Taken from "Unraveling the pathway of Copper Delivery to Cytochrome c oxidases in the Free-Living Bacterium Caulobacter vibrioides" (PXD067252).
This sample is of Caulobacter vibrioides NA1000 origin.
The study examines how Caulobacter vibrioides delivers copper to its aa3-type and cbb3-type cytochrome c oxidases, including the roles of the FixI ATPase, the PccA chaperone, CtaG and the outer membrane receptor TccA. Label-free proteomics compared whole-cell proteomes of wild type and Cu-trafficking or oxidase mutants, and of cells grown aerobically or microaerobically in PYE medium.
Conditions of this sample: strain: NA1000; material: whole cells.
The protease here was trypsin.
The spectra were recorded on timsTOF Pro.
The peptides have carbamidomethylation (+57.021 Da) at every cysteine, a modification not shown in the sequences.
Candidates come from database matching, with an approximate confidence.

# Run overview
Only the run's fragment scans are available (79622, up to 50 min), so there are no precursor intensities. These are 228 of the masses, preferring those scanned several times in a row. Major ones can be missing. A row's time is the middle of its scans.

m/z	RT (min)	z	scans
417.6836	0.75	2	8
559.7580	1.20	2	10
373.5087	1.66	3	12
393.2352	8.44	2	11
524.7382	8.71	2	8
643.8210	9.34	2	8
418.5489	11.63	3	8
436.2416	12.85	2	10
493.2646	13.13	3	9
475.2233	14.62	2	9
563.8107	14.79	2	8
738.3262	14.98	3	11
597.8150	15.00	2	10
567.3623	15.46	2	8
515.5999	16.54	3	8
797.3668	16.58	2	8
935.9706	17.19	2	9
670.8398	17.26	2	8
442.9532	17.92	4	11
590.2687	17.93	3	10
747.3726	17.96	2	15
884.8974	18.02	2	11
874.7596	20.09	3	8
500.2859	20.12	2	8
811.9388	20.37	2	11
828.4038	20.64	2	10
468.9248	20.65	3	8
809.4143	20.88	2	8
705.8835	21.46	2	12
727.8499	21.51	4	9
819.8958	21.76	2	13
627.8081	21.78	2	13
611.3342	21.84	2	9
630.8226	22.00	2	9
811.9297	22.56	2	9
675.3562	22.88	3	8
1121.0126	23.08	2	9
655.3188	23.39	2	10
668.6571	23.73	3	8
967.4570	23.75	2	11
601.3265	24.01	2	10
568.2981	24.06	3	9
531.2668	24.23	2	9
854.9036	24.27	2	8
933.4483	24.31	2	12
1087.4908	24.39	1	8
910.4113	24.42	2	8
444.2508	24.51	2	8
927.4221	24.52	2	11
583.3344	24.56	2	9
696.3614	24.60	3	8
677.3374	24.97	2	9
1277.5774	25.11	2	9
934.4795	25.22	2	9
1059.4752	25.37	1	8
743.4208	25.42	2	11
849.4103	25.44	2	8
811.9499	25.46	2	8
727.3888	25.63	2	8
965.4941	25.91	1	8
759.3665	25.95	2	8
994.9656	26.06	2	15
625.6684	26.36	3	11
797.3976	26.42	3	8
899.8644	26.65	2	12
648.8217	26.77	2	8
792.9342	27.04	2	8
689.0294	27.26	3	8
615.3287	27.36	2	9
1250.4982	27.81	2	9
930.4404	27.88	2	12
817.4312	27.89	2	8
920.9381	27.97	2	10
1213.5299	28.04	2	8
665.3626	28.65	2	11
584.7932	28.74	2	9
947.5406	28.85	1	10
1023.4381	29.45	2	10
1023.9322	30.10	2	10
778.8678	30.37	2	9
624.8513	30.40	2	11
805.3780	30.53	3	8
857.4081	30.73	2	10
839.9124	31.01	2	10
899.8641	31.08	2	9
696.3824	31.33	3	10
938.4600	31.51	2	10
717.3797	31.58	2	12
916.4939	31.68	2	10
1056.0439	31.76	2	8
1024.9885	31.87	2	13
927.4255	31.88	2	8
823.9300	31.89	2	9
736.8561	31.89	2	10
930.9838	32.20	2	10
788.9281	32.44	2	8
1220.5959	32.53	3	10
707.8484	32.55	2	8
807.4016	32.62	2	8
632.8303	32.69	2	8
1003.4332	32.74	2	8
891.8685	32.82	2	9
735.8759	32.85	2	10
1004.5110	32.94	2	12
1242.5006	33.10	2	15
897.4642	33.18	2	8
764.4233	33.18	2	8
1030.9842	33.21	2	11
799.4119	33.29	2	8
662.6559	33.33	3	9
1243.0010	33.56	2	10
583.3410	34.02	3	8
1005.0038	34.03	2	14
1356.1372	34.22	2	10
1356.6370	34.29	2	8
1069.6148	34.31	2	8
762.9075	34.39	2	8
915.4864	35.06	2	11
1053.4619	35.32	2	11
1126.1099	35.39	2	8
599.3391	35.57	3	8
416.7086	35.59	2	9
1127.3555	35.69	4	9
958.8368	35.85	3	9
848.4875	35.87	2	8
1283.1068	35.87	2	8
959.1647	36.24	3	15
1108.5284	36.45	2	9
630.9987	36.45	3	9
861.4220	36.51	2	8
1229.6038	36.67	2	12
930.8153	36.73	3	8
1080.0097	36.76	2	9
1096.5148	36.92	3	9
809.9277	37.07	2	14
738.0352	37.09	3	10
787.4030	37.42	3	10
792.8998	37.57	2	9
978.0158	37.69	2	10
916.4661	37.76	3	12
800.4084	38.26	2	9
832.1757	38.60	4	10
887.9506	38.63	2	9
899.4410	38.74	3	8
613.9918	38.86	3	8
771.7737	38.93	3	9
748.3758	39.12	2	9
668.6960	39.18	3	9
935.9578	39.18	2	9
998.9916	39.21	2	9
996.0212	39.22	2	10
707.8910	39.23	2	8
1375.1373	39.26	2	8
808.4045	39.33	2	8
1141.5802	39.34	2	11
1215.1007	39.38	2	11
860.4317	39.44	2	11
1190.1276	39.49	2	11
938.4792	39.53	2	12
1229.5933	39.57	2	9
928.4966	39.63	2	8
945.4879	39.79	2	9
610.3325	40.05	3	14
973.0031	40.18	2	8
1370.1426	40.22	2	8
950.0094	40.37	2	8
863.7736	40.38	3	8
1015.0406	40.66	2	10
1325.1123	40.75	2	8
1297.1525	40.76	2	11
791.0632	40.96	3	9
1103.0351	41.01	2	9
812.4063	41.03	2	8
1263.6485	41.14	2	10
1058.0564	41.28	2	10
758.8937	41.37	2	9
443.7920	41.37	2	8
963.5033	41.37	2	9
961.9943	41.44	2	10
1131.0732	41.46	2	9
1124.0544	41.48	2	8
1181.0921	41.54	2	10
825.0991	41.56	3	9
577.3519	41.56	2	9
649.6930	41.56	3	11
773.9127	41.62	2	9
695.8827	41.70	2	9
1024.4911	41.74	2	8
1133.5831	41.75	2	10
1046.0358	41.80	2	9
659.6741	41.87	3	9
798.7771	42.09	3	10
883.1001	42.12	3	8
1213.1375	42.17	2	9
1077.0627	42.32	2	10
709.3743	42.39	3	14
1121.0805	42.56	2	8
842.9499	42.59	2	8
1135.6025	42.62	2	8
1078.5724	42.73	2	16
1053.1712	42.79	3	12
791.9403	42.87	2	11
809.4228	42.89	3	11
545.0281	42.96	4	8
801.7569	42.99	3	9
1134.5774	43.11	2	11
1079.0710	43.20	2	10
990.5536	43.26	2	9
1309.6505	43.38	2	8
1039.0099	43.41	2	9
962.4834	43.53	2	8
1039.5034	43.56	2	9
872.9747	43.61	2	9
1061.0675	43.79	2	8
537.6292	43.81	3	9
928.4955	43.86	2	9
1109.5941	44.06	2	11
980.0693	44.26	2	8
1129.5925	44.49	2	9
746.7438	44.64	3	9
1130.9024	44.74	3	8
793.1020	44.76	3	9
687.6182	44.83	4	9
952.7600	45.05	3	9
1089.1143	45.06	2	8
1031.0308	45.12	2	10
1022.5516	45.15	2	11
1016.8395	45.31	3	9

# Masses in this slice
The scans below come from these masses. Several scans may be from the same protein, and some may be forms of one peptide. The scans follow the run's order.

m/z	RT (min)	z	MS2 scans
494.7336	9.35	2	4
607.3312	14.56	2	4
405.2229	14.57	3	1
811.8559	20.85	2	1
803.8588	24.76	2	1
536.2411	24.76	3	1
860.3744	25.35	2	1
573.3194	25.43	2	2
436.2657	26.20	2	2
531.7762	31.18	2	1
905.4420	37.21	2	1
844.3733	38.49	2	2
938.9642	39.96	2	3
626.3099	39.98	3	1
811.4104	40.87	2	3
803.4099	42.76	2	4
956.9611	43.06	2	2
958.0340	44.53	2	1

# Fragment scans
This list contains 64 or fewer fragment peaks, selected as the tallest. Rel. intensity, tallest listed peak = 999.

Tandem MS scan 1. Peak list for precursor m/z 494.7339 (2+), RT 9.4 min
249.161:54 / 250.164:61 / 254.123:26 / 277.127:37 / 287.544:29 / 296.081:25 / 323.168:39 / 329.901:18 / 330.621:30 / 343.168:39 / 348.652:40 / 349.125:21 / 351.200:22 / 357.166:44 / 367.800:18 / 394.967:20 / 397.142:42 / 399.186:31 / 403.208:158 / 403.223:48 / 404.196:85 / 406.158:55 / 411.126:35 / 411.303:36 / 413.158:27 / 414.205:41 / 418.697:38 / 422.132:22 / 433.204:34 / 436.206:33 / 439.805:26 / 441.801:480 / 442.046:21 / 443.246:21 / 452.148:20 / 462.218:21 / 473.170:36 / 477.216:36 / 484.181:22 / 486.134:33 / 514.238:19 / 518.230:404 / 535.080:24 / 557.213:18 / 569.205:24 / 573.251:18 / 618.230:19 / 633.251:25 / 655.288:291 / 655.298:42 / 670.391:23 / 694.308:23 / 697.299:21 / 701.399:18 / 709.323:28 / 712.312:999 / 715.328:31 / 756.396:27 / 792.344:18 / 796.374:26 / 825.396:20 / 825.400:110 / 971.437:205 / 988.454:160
Peptide: YIGHDNNR
Match probability: 99%
From: M14 peptidase-family protein (CCNA_01036, A0A0H3C6B8)
Peak assignments: a2+ = 249.161; y3+ = 403.208; y7-H2O++ = 404.196; y4+ = 518.230; y5+ = 655.288; y6-H2O+ = 694.308; y6+ = 712.312; y7+ = 825.396; parent+ = 988.454

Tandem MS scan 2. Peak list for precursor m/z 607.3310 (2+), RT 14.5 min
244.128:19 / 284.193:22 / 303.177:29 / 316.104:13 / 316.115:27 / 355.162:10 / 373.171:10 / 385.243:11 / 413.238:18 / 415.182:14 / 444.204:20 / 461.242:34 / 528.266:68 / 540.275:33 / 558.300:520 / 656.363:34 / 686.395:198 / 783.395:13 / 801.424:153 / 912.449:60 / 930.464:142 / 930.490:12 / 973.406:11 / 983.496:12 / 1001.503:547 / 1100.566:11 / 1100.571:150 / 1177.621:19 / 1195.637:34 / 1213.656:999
Peptide: LVAEDKPGTGAR
Match probability: 99%
From: M14 peptidase-family protein (CCNA_01036, A0A0H3C6B8)
Peak assignments: internal DK = 244.128; b3+ = 284.193; y3+ = 303.177; internal AED = 316.115; internal EDK-H2O = 355.162; internal EDK = 373.171; a4+ = 385.243; b4+ = 413.238; internal VAED = 415.182; y5+ = 461.242; b5+ = 528.266; y6+ = 558.300; b6+ = 656.363; y7+ = 686.395; y8+ = 801.424; y9-H2O+ = 912.449; y9+ = 930.464; y10-H2O+ = 983.496; y10+ = 1001.503; y11+ = 1100.571; parent+ = 1213.656

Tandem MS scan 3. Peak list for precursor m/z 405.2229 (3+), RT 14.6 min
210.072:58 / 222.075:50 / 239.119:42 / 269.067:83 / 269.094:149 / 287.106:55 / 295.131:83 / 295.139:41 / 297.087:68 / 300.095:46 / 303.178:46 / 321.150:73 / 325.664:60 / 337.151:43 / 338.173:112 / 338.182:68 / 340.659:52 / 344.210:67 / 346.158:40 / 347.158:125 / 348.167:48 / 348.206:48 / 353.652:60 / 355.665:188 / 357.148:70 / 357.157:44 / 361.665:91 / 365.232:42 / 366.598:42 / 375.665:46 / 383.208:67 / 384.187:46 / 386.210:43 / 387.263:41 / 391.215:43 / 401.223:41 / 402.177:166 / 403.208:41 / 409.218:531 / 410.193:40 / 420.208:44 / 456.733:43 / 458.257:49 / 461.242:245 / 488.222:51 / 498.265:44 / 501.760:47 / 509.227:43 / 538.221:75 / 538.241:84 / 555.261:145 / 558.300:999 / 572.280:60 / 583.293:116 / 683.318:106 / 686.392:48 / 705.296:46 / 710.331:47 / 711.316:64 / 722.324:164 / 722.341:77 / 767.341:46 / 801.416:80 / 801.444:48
Same neutral mass as scan 2, at another charge and at about the same time. Recurring here: that scan's y3+, y5+, y6+, y7+ and y8+.
Peptide: LVAEDKPGTGAR
Match probability: 90%
From: M14 peptidase-family protein (CCNA_01036, A0A0H3C6B8)
Peak assignments: y3+ = 303.178; internal PGTGA = 384.187; y4-H2O+ = 386.210; y9-H2O++ = 456.733; y5+ = 461.242; y6+ = 558.300; y7+ = 686.392; y8+ = 801.416

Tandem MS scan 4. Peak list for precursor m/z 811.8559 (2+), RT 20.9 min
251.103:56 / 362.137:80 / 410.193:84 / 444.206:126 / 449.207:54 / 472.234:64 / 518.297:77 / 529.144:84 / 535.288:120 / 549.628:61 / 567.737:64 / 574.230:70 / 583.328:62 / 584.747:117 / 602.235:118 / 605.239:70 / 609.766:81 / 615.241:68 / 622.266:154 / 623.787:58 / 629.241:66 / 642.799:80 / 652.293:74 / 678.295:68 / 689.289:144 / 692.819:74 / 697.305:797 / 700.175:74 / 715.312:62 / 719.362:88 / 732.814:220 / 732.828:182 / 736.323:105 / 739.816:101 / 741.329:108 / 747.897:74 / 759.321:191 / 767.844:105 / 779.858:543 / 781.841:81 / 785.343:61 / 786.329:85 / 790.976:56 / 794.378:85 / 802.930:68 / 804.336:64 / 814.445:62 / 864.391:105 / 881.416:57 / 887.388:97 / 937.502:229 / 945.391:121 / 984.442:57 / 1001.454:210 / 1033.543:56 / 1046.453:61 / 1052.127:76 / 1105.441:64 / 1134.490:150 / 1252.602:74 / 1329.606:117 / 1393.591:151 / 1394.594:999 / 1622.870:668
Peptide: SAAPYSTWHNGM(+15.99)ER
Match probability: 90%
From: M14 peptidase-family protein (CCNA_01036, A0A0H3C6B8)
Peak assignments: internal PYST = 449.207; y5-NH3+ = 605.239; y5+ = 622.266; y11++ = 697.305; y12++ = 732.814; y6+ = 759.321; parent-CH4SO++ = 779.858; b8+ = 864.391; y7+ = 945.391; b9+ = 1001.454; y8+ = 1046.453; y11-CH4SO+ = 1329.606; y11+ = 1393.591

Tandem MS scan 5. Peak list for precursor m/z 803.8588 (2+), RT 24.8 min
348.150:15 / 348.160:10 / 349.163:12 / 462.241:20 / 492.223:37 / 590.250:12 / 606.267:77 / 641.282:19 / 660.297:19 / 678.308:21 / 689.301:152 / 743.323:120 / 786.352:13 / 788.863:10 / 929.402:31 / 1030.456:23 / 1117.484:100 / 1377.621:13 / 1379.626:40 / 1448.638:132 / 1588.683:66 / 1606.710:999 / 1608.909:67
Against scan 4, this peptide measures about 15.99 Da lighter. Shifted by that mass, divided by the ion's charge: that scan's y5+ to 606.267, y6+ to 743.323, y7+ to 929.402, y8+ to 1030.456, y11++ to 689.301.
Peptide: SAAPYSTWHNGMER
Match probability: 99%
From: M14 peptidase-family protein (CCNA_01036, A0A0H3C6B8)
Peak assignments: y4+ = 492.223; y5+ = 606.267; b7-H2O+ = 660.297; b7+ = 678.308; y11++ = 689.301; y6+ = 743.323; y7+ = 929.402; y8+ = 1030.456; y9+ = 1117.484; y12+ = 1448.638; parent+ = 1606.710

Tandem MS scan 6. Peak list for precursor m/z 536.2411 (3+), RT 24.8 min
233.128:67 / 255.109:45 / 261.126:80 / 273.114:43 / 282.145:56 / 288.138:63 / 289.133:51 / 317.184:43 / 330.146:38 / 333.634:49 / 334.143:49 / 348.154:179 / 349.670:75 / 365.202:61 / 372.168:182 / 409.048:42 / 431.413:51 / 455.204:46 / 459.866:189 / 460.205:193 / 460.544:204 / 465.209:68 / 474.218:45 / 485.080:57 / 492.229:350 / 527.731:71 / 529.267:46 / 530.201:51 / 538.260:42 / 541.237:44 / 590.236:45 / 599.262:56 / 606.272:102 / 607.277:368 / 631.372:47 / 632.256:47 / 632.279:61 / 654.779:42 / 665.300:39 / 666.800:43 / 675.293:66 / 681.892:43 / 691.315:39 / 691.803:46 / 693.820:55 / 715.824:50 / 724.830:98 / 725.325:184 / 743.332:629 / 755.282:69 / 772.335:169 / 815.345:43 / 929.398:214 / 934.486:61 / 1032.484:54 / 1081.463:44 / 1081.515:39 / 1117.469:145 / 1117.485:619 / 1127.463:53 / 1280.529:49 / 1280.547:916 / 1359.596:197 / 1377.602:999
Same neutral mass as scan 5, in a different charge state and at about the same time. Shared peaks include scan 5's y4+, y5+, y6+, y7+ and y9+.
Peptide: SAAPYSTWHNGMER
Match probability: 99%
From: M14 peptidase-family protein (CCNA_01036, A0A0H3C6B8)
Peak assignments: internal PY-CO = 233.128; internal PY = 261.126; internal TW = 288.138; y6++ = 372.168; y7++ = 465.209; y4-H2O+ = 474.218; y4+ = 492.229; y5+ = 606.272; y10-NH3++ = 632.256; y12-H2O++ = 715.824; y12++ = 724.830; y6-H2O+ = 725.325; y6+ = 743.332; y7+ = 929.398; y9+ = 1117.485; y10+ = 1280.547; y11-H2O+ = 1359.596; y11+ = 1377.602

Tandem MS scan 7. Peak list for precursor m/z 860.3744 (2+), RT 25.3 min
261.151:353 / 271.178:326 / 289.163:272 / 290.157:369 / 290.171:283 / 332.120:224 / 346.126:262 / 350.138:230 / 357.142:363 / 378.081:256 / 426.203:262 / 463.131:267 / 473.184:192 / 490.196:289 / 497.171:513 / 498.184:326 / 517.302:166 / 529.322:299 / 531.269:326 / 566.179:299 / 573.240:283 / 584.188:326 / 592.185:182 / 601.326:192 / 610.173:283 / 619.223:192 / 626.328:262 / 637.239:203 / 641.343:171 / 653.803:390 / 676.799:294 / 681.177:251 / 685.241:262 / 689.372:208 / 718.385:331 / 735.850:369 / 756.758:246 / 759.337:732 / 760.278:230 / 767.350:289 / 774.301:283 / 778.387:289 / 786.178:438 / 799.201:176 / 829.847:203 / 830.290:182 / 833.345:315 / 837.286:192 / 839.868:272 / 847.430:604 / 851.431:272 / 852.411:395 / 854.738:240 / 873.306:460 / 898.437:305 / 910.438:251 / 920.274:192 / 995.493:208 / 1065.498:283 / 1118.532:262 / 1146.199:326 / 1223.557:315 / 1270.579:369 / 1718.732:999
Peptide: DSFM(+15.99)SAM(+15.99)AETTNINR
Match probability: 99%
From: M14 peptidase-family protein (CCNA_01036, A0A0H3C6B8)
Peak assignments: y2+ = 289.163; b3-H2O+ = 332.120; b3+ = 350.138; b4+ = 497.171; b6-H2O+ = 637.239; y12-H2O++ = 676.799; y6+ = 718.385; y13++ = 759.337; y7+ = 847.430; b8+ = 873.306; y9+ = 1065.498; y10-H2O+ = 1118.532; y11+ = 1223.557

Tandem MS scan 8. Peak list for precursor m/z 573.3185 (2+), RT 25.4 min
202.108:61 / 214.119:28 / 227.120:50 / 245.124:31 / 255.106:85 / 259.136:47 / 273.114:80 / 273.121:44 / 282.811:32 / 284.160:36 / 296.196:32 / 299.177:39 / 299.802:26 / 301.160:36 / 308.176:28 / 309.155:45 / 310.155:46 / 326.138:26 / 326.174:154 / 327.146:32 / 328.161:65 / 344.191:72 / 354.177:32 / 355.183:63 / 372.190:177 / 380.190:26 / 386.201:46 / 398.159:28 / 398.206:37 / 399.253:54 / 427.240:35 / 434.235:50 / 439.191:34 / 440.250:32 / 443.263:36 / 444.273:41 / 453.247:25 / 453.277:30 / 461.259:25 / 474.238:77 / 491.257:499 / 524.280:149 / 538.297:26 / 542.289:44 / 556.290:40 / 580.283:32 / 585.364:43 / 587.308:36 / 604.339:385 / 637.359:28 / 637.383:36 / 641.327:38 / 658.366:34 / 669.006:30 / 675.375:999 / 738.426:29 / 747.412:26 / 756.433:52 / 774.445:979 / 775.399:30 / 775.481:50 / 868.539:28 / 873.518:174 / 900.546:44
Peptide: GGGTVVAIGASTR
Match probability: 99%
From: M14 peptidase-family protein (CCNA_01036, A0A0H3C6B8)
Peak assignments: a4+ = 245.124; b4-H2O+ = 255.106; y2-NH3+ = 259.136; b4+ = 273.121; a5+ = 344.191; b5-H2O+ = 354.177; b5+ = 372.190; y4+ = 434.235; b6-H2O+ = 453.247; y5-NH3+ = 474.238; y5+ = 491.257; b7-H2O+ = 524.280; b7+ = 542.289; y6-NH3+ = 587.308; y6+ = 604.339; b8-H2O+ = 637.359; y7+ = 675.375; y8-H2O+ = 756.433; y8+ = 774.445; y9+ = 873.518

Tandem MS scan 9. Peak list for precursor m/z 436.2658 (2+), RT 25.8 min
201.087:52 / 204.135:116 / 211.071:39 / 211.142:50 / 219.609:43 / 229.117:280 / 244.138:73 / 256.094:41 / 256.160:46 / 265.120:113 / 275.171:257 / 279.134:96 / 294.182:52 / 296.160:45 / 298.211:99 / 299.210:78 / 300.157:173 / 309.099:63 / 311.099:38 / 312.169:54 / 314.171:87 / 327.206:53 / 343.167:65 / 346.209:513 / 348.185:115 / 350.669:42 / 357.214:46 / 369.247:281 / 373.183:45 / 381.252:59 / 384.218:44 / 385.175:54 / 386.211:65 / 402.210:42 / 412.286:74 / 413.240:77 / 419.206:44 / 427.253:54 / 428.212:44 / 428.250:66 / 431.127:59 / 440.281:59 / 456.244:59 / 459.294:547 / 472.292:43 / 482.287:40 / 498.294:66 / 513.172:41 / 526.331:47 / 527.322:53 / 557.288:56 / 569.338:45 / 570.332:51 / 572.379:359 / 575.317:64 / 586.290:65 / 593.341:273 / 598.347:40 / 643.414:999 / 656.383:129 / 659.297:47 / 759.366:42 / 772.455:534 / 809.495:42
Peptide: VEALIAAGK
Match probability: 99%
From: M14 peptidase-family protein (CCNA_01036, A0A0H3C6B8)
Peak assignments: internal EA = 201.087; y2+ = 204.135; b2+ = 229.117; y3+ = 275.171; internal EAL-H2O = 296.160; internal ALI = 298.211; b3+ = 300.157; internal EAL = 314.171; y4+ = 346.209; internal ALIA = 369.247; b4+ = 413.240; parent-H2O++ = 427.253; y5+ = 459.294; b5+ = 526.331; y6+ = 572.379; y7+ = 643.414; y8+ = 772.455

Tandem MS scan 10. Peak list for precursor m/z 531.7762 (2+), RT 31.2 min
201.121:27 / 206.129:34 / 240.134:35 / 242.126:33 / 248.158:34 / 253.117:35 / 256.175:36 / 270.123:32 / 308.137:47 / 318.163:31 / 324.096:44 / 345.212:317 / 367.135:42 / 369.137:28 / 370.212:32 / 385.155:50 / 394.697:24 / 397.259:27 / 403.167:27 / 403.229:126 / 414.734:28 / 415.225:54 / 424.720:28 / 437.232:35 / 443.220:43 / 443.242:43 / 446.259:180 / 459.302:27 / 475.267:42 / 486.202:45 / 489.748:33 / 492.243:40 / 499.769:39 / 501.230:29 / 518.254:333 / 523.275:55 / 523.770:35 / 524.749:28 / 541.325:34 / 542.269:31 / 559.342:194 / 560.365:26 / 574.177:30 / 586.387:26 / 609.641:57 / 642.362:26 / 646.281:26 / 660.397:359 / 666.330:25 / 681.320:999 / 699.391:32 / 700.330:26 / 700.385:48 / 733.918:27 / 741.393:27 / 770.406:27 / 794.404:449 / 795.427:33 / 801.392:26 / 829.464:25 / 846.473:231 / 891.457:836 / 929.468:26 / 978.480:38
Peptide: DTWTITPTK
Match probability: 99%
From: M14 peptidase-family protein (CCNA_01036, A0A0H3C6B8)
Peak assignments: y2+ = 248.158; y3+ = 345.212; b3-H2O+ = 385.155; b3+ = 403.167; y7-H2O++ = 414.734; y7-NH3++ = 415.225; y4+ = 446.259; b4-H2O+ = 486.202; y5-H2O+ = 541.325; y5+ = 559.342; y6+ = 660.397; b6-H2O+ = 700.330; y7+ = 846.473

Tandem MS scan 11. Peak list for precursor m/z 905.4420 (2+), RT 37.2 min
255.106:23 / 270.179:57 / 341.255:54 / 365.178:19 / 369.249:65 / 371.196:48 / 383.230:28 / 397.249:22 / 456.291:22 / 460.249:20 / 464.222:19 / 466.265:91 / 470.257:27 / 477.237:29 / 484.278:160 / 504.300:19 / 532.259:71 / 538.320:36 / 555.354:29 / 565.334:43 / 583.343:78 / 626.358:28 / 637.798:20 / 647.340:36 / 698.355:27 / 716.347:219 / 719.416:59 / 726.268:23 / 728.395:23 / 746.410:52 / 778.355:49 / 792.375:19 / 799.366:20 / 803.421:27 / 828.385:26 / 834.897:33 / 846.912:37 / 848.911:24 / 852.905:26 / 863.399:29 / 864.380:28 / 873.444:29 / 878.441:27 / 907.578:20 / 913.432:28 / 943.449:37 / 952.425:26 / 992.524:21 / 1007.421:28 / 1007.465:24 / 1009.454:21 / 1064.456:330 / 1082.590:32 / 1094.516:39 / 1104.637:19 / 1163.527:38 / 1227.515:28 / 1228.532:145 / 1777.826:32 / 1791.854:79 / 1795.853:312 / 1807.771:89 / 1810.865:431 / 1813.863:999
Peptide: VGLVDVYGGSM(+15.99)PSGWNR
Match probability: 90%
From: M14 peptidase-family protein (CCNA_01036, A0A0H3C6B8)
Peak assignments: b3+ = 270.179; a4+ = 341.255; b4+ = 369.249; b5-H2O+ = 466.265; internal VDVY = 477.237; b5+ = 484.278; y4+ = 532.259; b6-H2O+ = 565.334; b6+ = 583.343; y6+ = 716.347; b7-H2O+ = 728.395; b7+ = 746.410; b8+ = 803.421; y7+ = 863.399; y9+ = 1007.421; y10+ = 1064.456; b11+ = 1094.516; y11-CH4SO+ = 1163.527; y11+ = 1227.515

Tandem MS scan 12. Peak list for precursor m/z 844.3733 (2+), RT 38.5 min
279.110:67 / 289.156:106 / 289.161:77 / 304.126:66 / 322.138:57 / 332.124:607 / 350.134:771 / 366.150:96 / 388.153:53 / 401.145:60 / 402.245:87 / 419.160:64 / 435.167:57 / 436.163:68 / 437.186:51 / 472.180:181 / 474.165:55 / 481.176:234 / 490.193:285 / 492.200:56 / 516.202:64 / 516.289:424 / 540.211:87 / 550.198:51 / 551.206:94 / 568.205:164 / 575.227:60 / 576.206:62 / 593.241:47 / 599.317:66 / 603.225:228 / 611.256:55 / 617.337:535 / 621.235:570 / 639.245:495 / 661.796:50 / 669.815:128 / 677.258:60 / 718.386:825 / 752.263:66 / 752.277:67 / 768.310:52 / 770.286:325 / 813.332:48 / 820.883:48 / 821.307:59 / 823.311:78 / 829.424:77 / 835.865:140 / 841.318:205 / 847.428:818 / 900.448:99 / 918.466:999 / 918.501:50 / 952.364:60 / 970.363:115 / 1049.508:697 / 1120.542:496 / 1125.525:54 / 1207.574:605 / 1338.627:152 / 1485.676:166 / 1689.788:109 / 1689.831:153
Relative to scan 7, this peptide measures about 32.00 Da lighter. Recurring here: scan 7's b3+, y2+, y6+ and y7+. Shifted by that mass: that scan's b8+ to 841.318.
Peptide: DSFMSAMAETTNINR
Match probability: 99%
From: M14 peptidase-family protein (CCNA_01036, A0A0H3C6B8)
Peak assignments: y2+ = 289.161; a3+ = 322.138; b3-H2O+ = 332.124; b3+ = 350.134; internal SFM = 366.150; y3+ = 402.245; internal FMSA = 437.186; b4+ = 481.176; y4+ = 516.289; a5+ = 540.211; b5-H2O+ = 550.198; b5+ = 568.205; y5+ = 617.337; b6-H2O+ = 621.235; b6+ = 639.245; y12++ = 669.815; y6+ = 718.386; b7-H2O+ = 752.277; b7+ = 770.286; a8+ = 813.332; b8-H2O+ = 823.311; y7-H2O+ = 829.424; parent-NH3++ = 835.865; b8+ = 841.318; y7+ = 847.428; y8-H2O+ = 900.448; y8+ = 918.466; b9-H2O+ = 952.364; b9+ = 970.363; y9+ = 1049.508; y10+ = 1120.542; y11+ = 1207.574; y12+ = 1338.627; y13+ = 1485.676

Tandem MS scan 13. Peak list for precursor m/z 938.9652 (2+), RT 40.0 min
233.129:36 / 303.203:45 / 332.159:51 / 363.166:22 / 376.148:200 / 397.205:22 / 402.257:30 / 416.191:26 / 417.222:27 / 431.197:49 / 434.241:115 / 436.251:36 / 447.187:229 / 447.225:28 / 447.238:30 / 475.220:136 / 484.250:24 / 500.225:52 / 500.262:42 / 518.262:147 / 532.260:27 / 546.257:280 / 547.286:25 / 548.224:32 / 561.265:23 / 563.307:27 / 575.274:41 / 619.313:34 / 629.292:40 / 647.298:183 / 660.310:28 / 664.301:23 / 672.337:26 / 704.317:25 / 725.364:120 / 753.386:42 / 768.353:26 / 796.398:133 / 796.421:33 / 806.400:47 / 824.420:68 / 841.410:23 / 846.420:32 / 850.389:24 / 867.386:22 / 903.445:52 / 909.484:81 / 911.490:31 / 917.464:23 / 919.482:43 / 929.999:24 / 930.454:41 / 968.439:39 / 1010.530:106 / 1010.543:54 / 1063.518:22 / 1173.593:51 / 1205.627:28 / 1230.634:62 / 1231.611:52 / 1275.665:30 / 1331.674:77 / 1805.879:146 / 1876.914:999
Peptide: APYDVTGYTLAYQMGVK
Match probability: 99%
From: M14 peptidase-family protein (CCNA_01036, A0A0H3C6B8)
Peak assignments: y3+ = 303.203; b3+ = 332.159; internal AYQ = 363.166; internal PYD = 376.148; y4-NH3+ = 417.222; y4+ = 434.241; b4+ = 447.187; internal PYDV = 475.220; a5+ = 518.262; b5+ = 546.257; b6-H2O+ = 629.292; b6+ = 647.298; b7+ = 704.317; y6+ = 725.364; y7+ = 796.398; b8+ = 867.386; y16++ = 903.445; y8+ = 909.484; parent-NH3++ = 930.454; b9+ = 968.439; y9+ = 1010.530; b10-H2O+ = 1063.518; y10+ = 1173.593; y11+ = 1230.634; y12+ = 1331.674; y16+ = 1805.879; parent+ = 1876.914

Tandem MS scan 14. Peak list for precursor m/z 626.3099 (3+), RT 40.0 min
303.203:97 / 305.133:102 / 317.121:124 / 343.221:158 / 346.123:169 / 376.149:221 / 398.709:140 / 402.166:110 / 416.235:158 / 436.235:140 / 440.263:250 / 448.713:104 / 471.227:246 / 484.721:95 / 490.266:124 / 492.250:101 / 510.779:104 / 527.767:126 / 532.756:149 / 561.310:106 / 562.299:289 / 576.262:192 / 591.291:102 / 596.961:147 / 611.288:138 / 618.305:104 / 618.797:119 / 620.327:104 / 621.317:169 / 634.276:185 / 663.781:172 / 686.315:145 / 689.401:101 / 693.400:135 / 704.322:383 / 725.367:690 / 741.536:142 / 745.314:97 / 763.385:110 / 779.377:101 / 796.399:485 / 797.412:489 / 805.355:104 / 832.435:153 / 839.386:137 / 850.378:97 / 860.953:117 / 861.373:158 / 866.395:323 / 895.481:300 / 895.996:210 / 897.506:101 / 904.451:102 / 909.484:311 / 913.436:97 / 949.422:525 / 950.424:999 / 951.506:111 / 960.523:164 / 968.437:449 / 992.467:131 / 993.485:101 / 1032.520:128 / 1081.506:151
Same neutral mass as scan 13, at another charge and at about the same time. Shared peaks include scan 13's b7+, b9+, y3+, y6+, y7+ and y8+.
Peptide: APYDVTGYTLAYQMGVK
Match probability: 90%
From: M14 peptidase-family protein (CCNA_01036, A0A0H3C6B8)
Peak assignments: y3+ = 303.203; internal PYD = 376.149; y7++ = 398.709; y4-H2O+ = 416.235; y5+ = 562.299; internal PYDVT = 576.262; b7-H2O+ = 686.315; b7+ = 704.322; y6+ = 725.367; y7-NH3+ = 779.377; y7+ = 796.399; y8+ = 909.484; b9-H2O+ = 950.424; b9+ = 968.437; b10+ = 1081.506

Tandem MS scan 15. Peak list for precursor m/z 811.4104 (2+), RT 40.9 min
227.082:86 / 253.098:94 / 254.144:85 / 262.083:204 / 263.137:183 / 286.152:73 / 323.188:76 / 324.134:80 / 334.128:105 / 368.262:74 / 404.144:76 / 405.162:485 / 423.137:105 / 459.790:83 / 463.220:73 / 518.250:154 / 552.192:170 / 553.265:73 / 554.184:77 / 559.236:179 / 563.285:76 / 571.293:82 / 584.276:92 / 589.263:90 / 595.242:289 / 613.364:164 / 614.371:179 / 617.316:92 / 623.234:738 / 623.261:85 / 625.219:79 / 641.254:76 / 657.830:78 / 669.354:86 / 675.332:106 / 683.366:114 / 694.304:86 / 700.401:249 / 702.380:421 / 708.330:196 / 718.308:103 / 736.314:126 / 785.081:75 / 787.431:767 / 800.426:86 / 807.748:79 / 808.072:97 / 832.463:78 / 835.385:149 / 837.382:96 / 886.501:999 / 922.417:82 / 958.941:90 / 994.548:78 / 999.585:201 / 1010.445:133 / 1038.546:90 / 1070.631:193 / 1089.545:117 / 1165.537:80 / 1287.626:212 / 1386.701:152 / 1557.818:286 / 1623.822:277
Peptide: SMWM(+15.99)AIVSSPANLAK
Match probability: 99%
From: M14 peptidase-family protein (CCNA_01036, A0A0H3C6B8)
Peak assignments: b3+ = 405.162; b4+ = 552.192; b5-CH4SO+ = 559.236; a5+ = 595.242; y6+ = 613.364; b5+ = 623.234; y7-NH3+ = 683.366; y7+ = 700.401; y13++ = 702.380; b6-H2O+ = 718.308; b6+ = 736.314; y8+ = 787.431; b7+ = 835.385; y9+ = 886.501; b8+ = 922.417; y10+ = 999.585; y11+ = 1070.631; y13-NH3+ = 1386.701

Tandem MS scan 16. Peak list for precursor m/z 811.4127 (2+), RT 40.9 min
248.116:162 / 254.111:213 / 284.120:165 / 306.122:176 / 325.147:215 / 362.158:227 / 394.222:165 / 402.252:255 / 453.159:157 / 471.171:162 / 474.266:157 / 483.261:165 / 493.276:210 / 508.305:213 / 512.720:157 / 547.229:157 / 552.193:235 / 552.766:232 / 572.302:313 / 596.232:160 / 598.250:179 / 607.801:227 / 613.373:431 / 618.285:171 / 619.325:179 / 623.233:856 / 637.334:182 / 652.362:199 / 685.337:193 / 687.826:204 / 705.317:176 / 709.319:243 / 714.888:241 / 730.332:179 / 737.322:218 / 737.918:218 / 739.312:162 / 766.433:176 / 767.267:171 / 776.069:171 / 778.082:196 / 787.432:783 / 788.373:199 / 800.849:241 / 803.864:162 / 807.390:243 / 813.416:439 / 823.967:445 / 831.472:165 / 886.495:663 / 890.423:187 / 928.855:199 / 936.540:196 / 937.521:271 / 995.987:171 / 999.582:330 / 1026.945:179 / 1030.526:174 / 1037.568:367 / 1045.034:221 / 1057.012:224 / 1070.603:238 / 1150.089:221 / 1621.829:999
Same precursor as scan 15 and at about the same time. Shared peaks include scan 15's b4+, b5+, y6+, y8+, y9+ and y10+.
Peptide: SMWM(+15.99)AIVSSPANLAK
Match probability: 70%
Lower-ranked matches: SM(+15.99)WMAIVSSPANLAK (15%)
The doubt is over which residue is modified.
From: M14 peptidase-family protein (CCNA_01036, A0A0H3C6B8)
Peak assignments, assuming the first: y8++ = 394.222; b4+ = 552.193; y6+ = 613.373; b5+ = 623.233; y8+ = 787.432; y9+ = 886.495; y10+ = 999.582; y11+ = 1070.603

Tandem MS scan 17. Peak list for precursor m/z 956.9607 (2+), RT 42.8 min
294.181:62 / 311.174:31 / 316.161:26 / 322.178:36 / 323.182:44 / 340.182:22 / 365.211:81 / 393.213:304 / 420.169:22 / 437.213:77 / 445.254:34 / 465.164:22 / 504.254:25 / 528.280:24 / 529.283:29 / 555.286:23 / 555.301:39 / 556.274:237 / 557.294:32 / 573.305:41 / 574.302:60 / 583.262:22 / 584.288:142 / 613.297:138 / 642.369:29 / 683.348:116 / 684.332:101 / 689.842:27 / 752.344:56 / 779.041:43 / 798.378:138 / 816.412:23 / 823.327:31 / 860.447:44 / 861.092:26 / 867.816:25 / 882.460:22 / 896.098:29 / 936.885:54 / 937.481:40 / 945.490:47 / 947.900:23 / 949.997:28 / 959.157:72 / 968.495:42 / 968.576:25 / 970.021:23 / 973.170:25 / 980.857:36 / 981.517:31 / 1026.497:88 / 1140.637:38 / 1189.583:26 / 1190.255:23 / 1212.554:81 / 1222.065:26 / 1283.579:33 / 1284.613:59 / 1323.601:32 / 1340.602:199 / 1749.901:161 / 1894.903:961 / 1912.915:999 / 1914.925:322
Peptide: QPLAYGAGEEVDVFFDR
Match probability: 99%
From: M14 peptidase-family protein (CCNA_01036, A0A0H3C6B8)
Peak assignments: b3-NH3+ = 322.178; b4-NH3+ = 393.213; y3+ = 437.213; b5-H2O+ = 555.286; b5-NH3+ = 556.274; b5+ = 573.305; y4+ = 584.288; b6-NH3+ = 613.297; y5+ = 683.348; b7-NH3+ = 684.332; y13++ = 752.344; y6+ = 798.378; y8+ = 1026.497; y10+ = 1212.554; y11+ = 1283.579; y12-NH3+ = 1323.601; y12+ = 1340.602; parent+ = 1912.915

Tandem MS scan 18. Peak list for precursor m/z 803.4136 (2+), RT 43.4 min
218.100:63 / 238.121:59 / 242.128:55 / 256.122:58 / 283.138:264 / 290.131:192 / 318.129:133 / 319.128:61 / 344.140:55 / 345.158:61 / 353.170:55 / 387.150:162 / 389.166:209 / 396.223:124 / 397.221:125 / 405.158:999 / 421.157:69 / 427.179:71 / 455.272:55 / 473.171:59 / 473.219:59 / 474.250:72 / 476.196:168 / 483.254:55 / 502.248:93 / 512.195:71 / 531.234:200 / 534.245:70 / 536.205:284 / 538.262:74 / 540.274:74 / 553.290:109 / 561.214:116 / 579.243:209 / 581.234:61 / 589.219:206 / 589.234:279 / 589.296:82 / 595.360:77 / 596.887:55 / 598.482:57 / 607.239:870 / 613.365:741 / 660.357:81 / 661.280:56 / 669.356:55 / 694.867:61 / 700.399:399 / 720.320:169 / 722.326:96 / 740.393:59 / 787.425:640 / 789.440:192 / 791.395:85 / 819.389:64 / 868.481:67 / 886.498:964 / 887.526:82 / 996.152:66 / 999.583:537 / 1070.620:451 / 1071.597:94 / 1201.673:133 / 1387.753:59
Relative to scan 15, the neutral mass is about 15.99 Da lighter. The peaks in common include scan 15's b3+, y6+, y7+, y8+, y9+, y10+ and y11+. Shifted by that mass: that scan's b4+ to 536.205, b5+ to 607.239, b6+ to 720.320, b7+ to 819.389.
Peptide: SMWMAIVSSPANLAK
Match probability: 99%
From: M14 peptidase-family protein (CCNA_01036, A0A0H3C6B8)
Peak assignments: internal PAN = 283.138; internal MW-CO = 290.131; internal MW = 318.129; b3-H2O+ = 387.150; internal WMA = 389.166; internal PANL = 396.223; b3+ = 405.158; internal WMAI = 502.248; b4+ = 536.205; a5+ = 579.243; b5-H2O+ = 589.219; b5+ = 607.239; y6+ = 613.365; y7+ = 700.399; b6+ = 720.320; y8+ = 787.425; a7+ = 791.395; b7+ = 819.389; y9-H2O+ = 868.481; y9+ = 886.498; y10+ = 999.583; y11+ = 1070.620; y12+ = 1201.673; y13+ = 1387.753

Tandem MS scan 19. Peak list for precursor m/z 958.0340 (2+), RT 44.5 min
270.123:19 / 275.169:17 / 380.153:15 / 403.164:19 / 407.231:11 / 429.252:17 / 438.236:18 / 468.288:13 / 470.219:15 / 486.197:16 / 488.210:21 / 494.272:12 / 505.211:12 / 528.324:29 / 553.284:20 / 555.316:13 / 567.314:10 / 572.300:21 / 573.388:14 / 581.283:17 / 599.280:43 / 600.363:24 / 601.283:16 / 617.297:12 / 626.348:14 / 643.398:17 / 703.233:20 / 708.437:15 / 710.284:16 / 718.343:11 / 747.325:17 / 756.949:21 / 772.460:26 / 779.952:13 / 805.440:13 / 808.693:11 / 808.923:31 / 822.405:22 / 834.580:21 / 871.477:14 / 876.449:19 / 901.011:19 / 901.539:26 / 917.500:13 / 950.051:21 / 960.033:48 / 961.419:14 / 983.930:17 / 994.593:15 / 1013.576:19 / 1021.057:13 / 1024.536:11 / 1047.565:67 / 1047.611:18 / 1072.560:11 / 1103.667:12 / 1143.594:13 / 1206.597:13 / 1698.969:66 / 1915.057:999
Peptide: DTWTITPTKVEALIAAGK
Match probability: 90%
From: M14 peptidase-family protein (CCNA_01036, A0A0H3C6B8)
Peak assignments: y3+ = 275.169; b3+ = 403.164; b4-H2O+ = 486.197; b10++ = 572.300; b5-H2O+ = 599.280; b5+ = 617.297; y7+ = 643.398; b6+ = 718.343; y15++ = 756.949; y8+ = 772.460; b17-NH3++ = 876.449; b10+ = 1143.594; y16+ = 1698.969

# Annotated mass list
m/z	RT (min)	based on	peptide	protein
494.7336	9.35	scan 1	YIGHDNNR	M14 peptidase-family protein (A0A0H3C6B8)
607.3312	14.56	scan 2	LVAEDKPGTGAR	M14 peptidase-family protein (A0A0H3C6B8)
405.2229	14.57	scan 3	LVAEDKPGTGAR	M14 peptidase-family protein (A0A0H3C6B8)
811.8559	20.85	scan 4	SAAPYSTWHNGM(+15.99)ER	M14 peptidase-family protein (A0A0H3C6B8)
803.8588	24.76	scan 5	SAAPYSTWHNGMER	M14 peptidase-family protein (A0A0H3C6B8)
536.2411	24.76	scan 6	SAAPYSTWHNGMER	M14 peptidase-family protein (A0A0H3C6B8)
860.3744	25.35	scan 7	DSFM(+15.99)SAM(+15.99)AETTNINR	M14 peptidase-family protein (A0A0H3C6B8)
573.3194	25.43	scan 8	GGGTVVAIGASTR	M14 peptidase-family protein (A0A0H3C6B8)
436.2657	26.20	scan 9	VEALIAAGK	M14 peptidase-family protein (A0A0H3C6B8)
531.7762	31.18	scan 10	DTWTITPTK	M14 peptidase-family protein (A0A0H3C6B8)
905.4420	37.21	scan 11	VGLVDVYGGSM(+15.99)PSGWNR	M14 peptidase-family protein (A0A0H3C6B8)
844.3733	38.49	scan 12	DSFMSAMAETTNINR	M14 peptidase-family protein (A0A0H3C6B8)
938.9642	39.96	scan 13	APYDVTGYTLAYQMGVK	M14 peptidase-family protein (A0A0H3C6B8)
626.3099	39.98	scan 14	APYDVTGYTLAYQMGVK	M14 peptidase-family protein (A0A0H3C6B8)
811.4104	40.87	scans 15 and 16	SMWM(+15.99)AIVSSPANLAK	M14 peptidase-family protein (A0A0H3C6B8)
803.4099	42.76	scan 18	SMWMAIVSSPANLAK	M14 peptidase-family protein (A0A0H3C6B8)
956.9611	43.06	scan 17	QPLAYGAGEEVDVFFDR	M14 peptidase-family protein (A0A0H3C6B8)
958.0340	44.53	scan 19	DTWTITPTKVEALIAAGK	M14 peptidase-family protein (A0A0H3C6B8)

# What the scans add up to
- Scans 1, 2, 3, 4, 5, 6, 7, 8, 9, 10, 11, 12, 13, 14, 15, 16, 17, 18 and 19: 12 peptides of M14 peptidase-family protein (CCNA_01036, A0A0H3C6B8). These scans cover residues 109-123, 235-257, 313-338, 429-446, 557-573, 691-707, 792-804 and 848-864 of its 949 residues.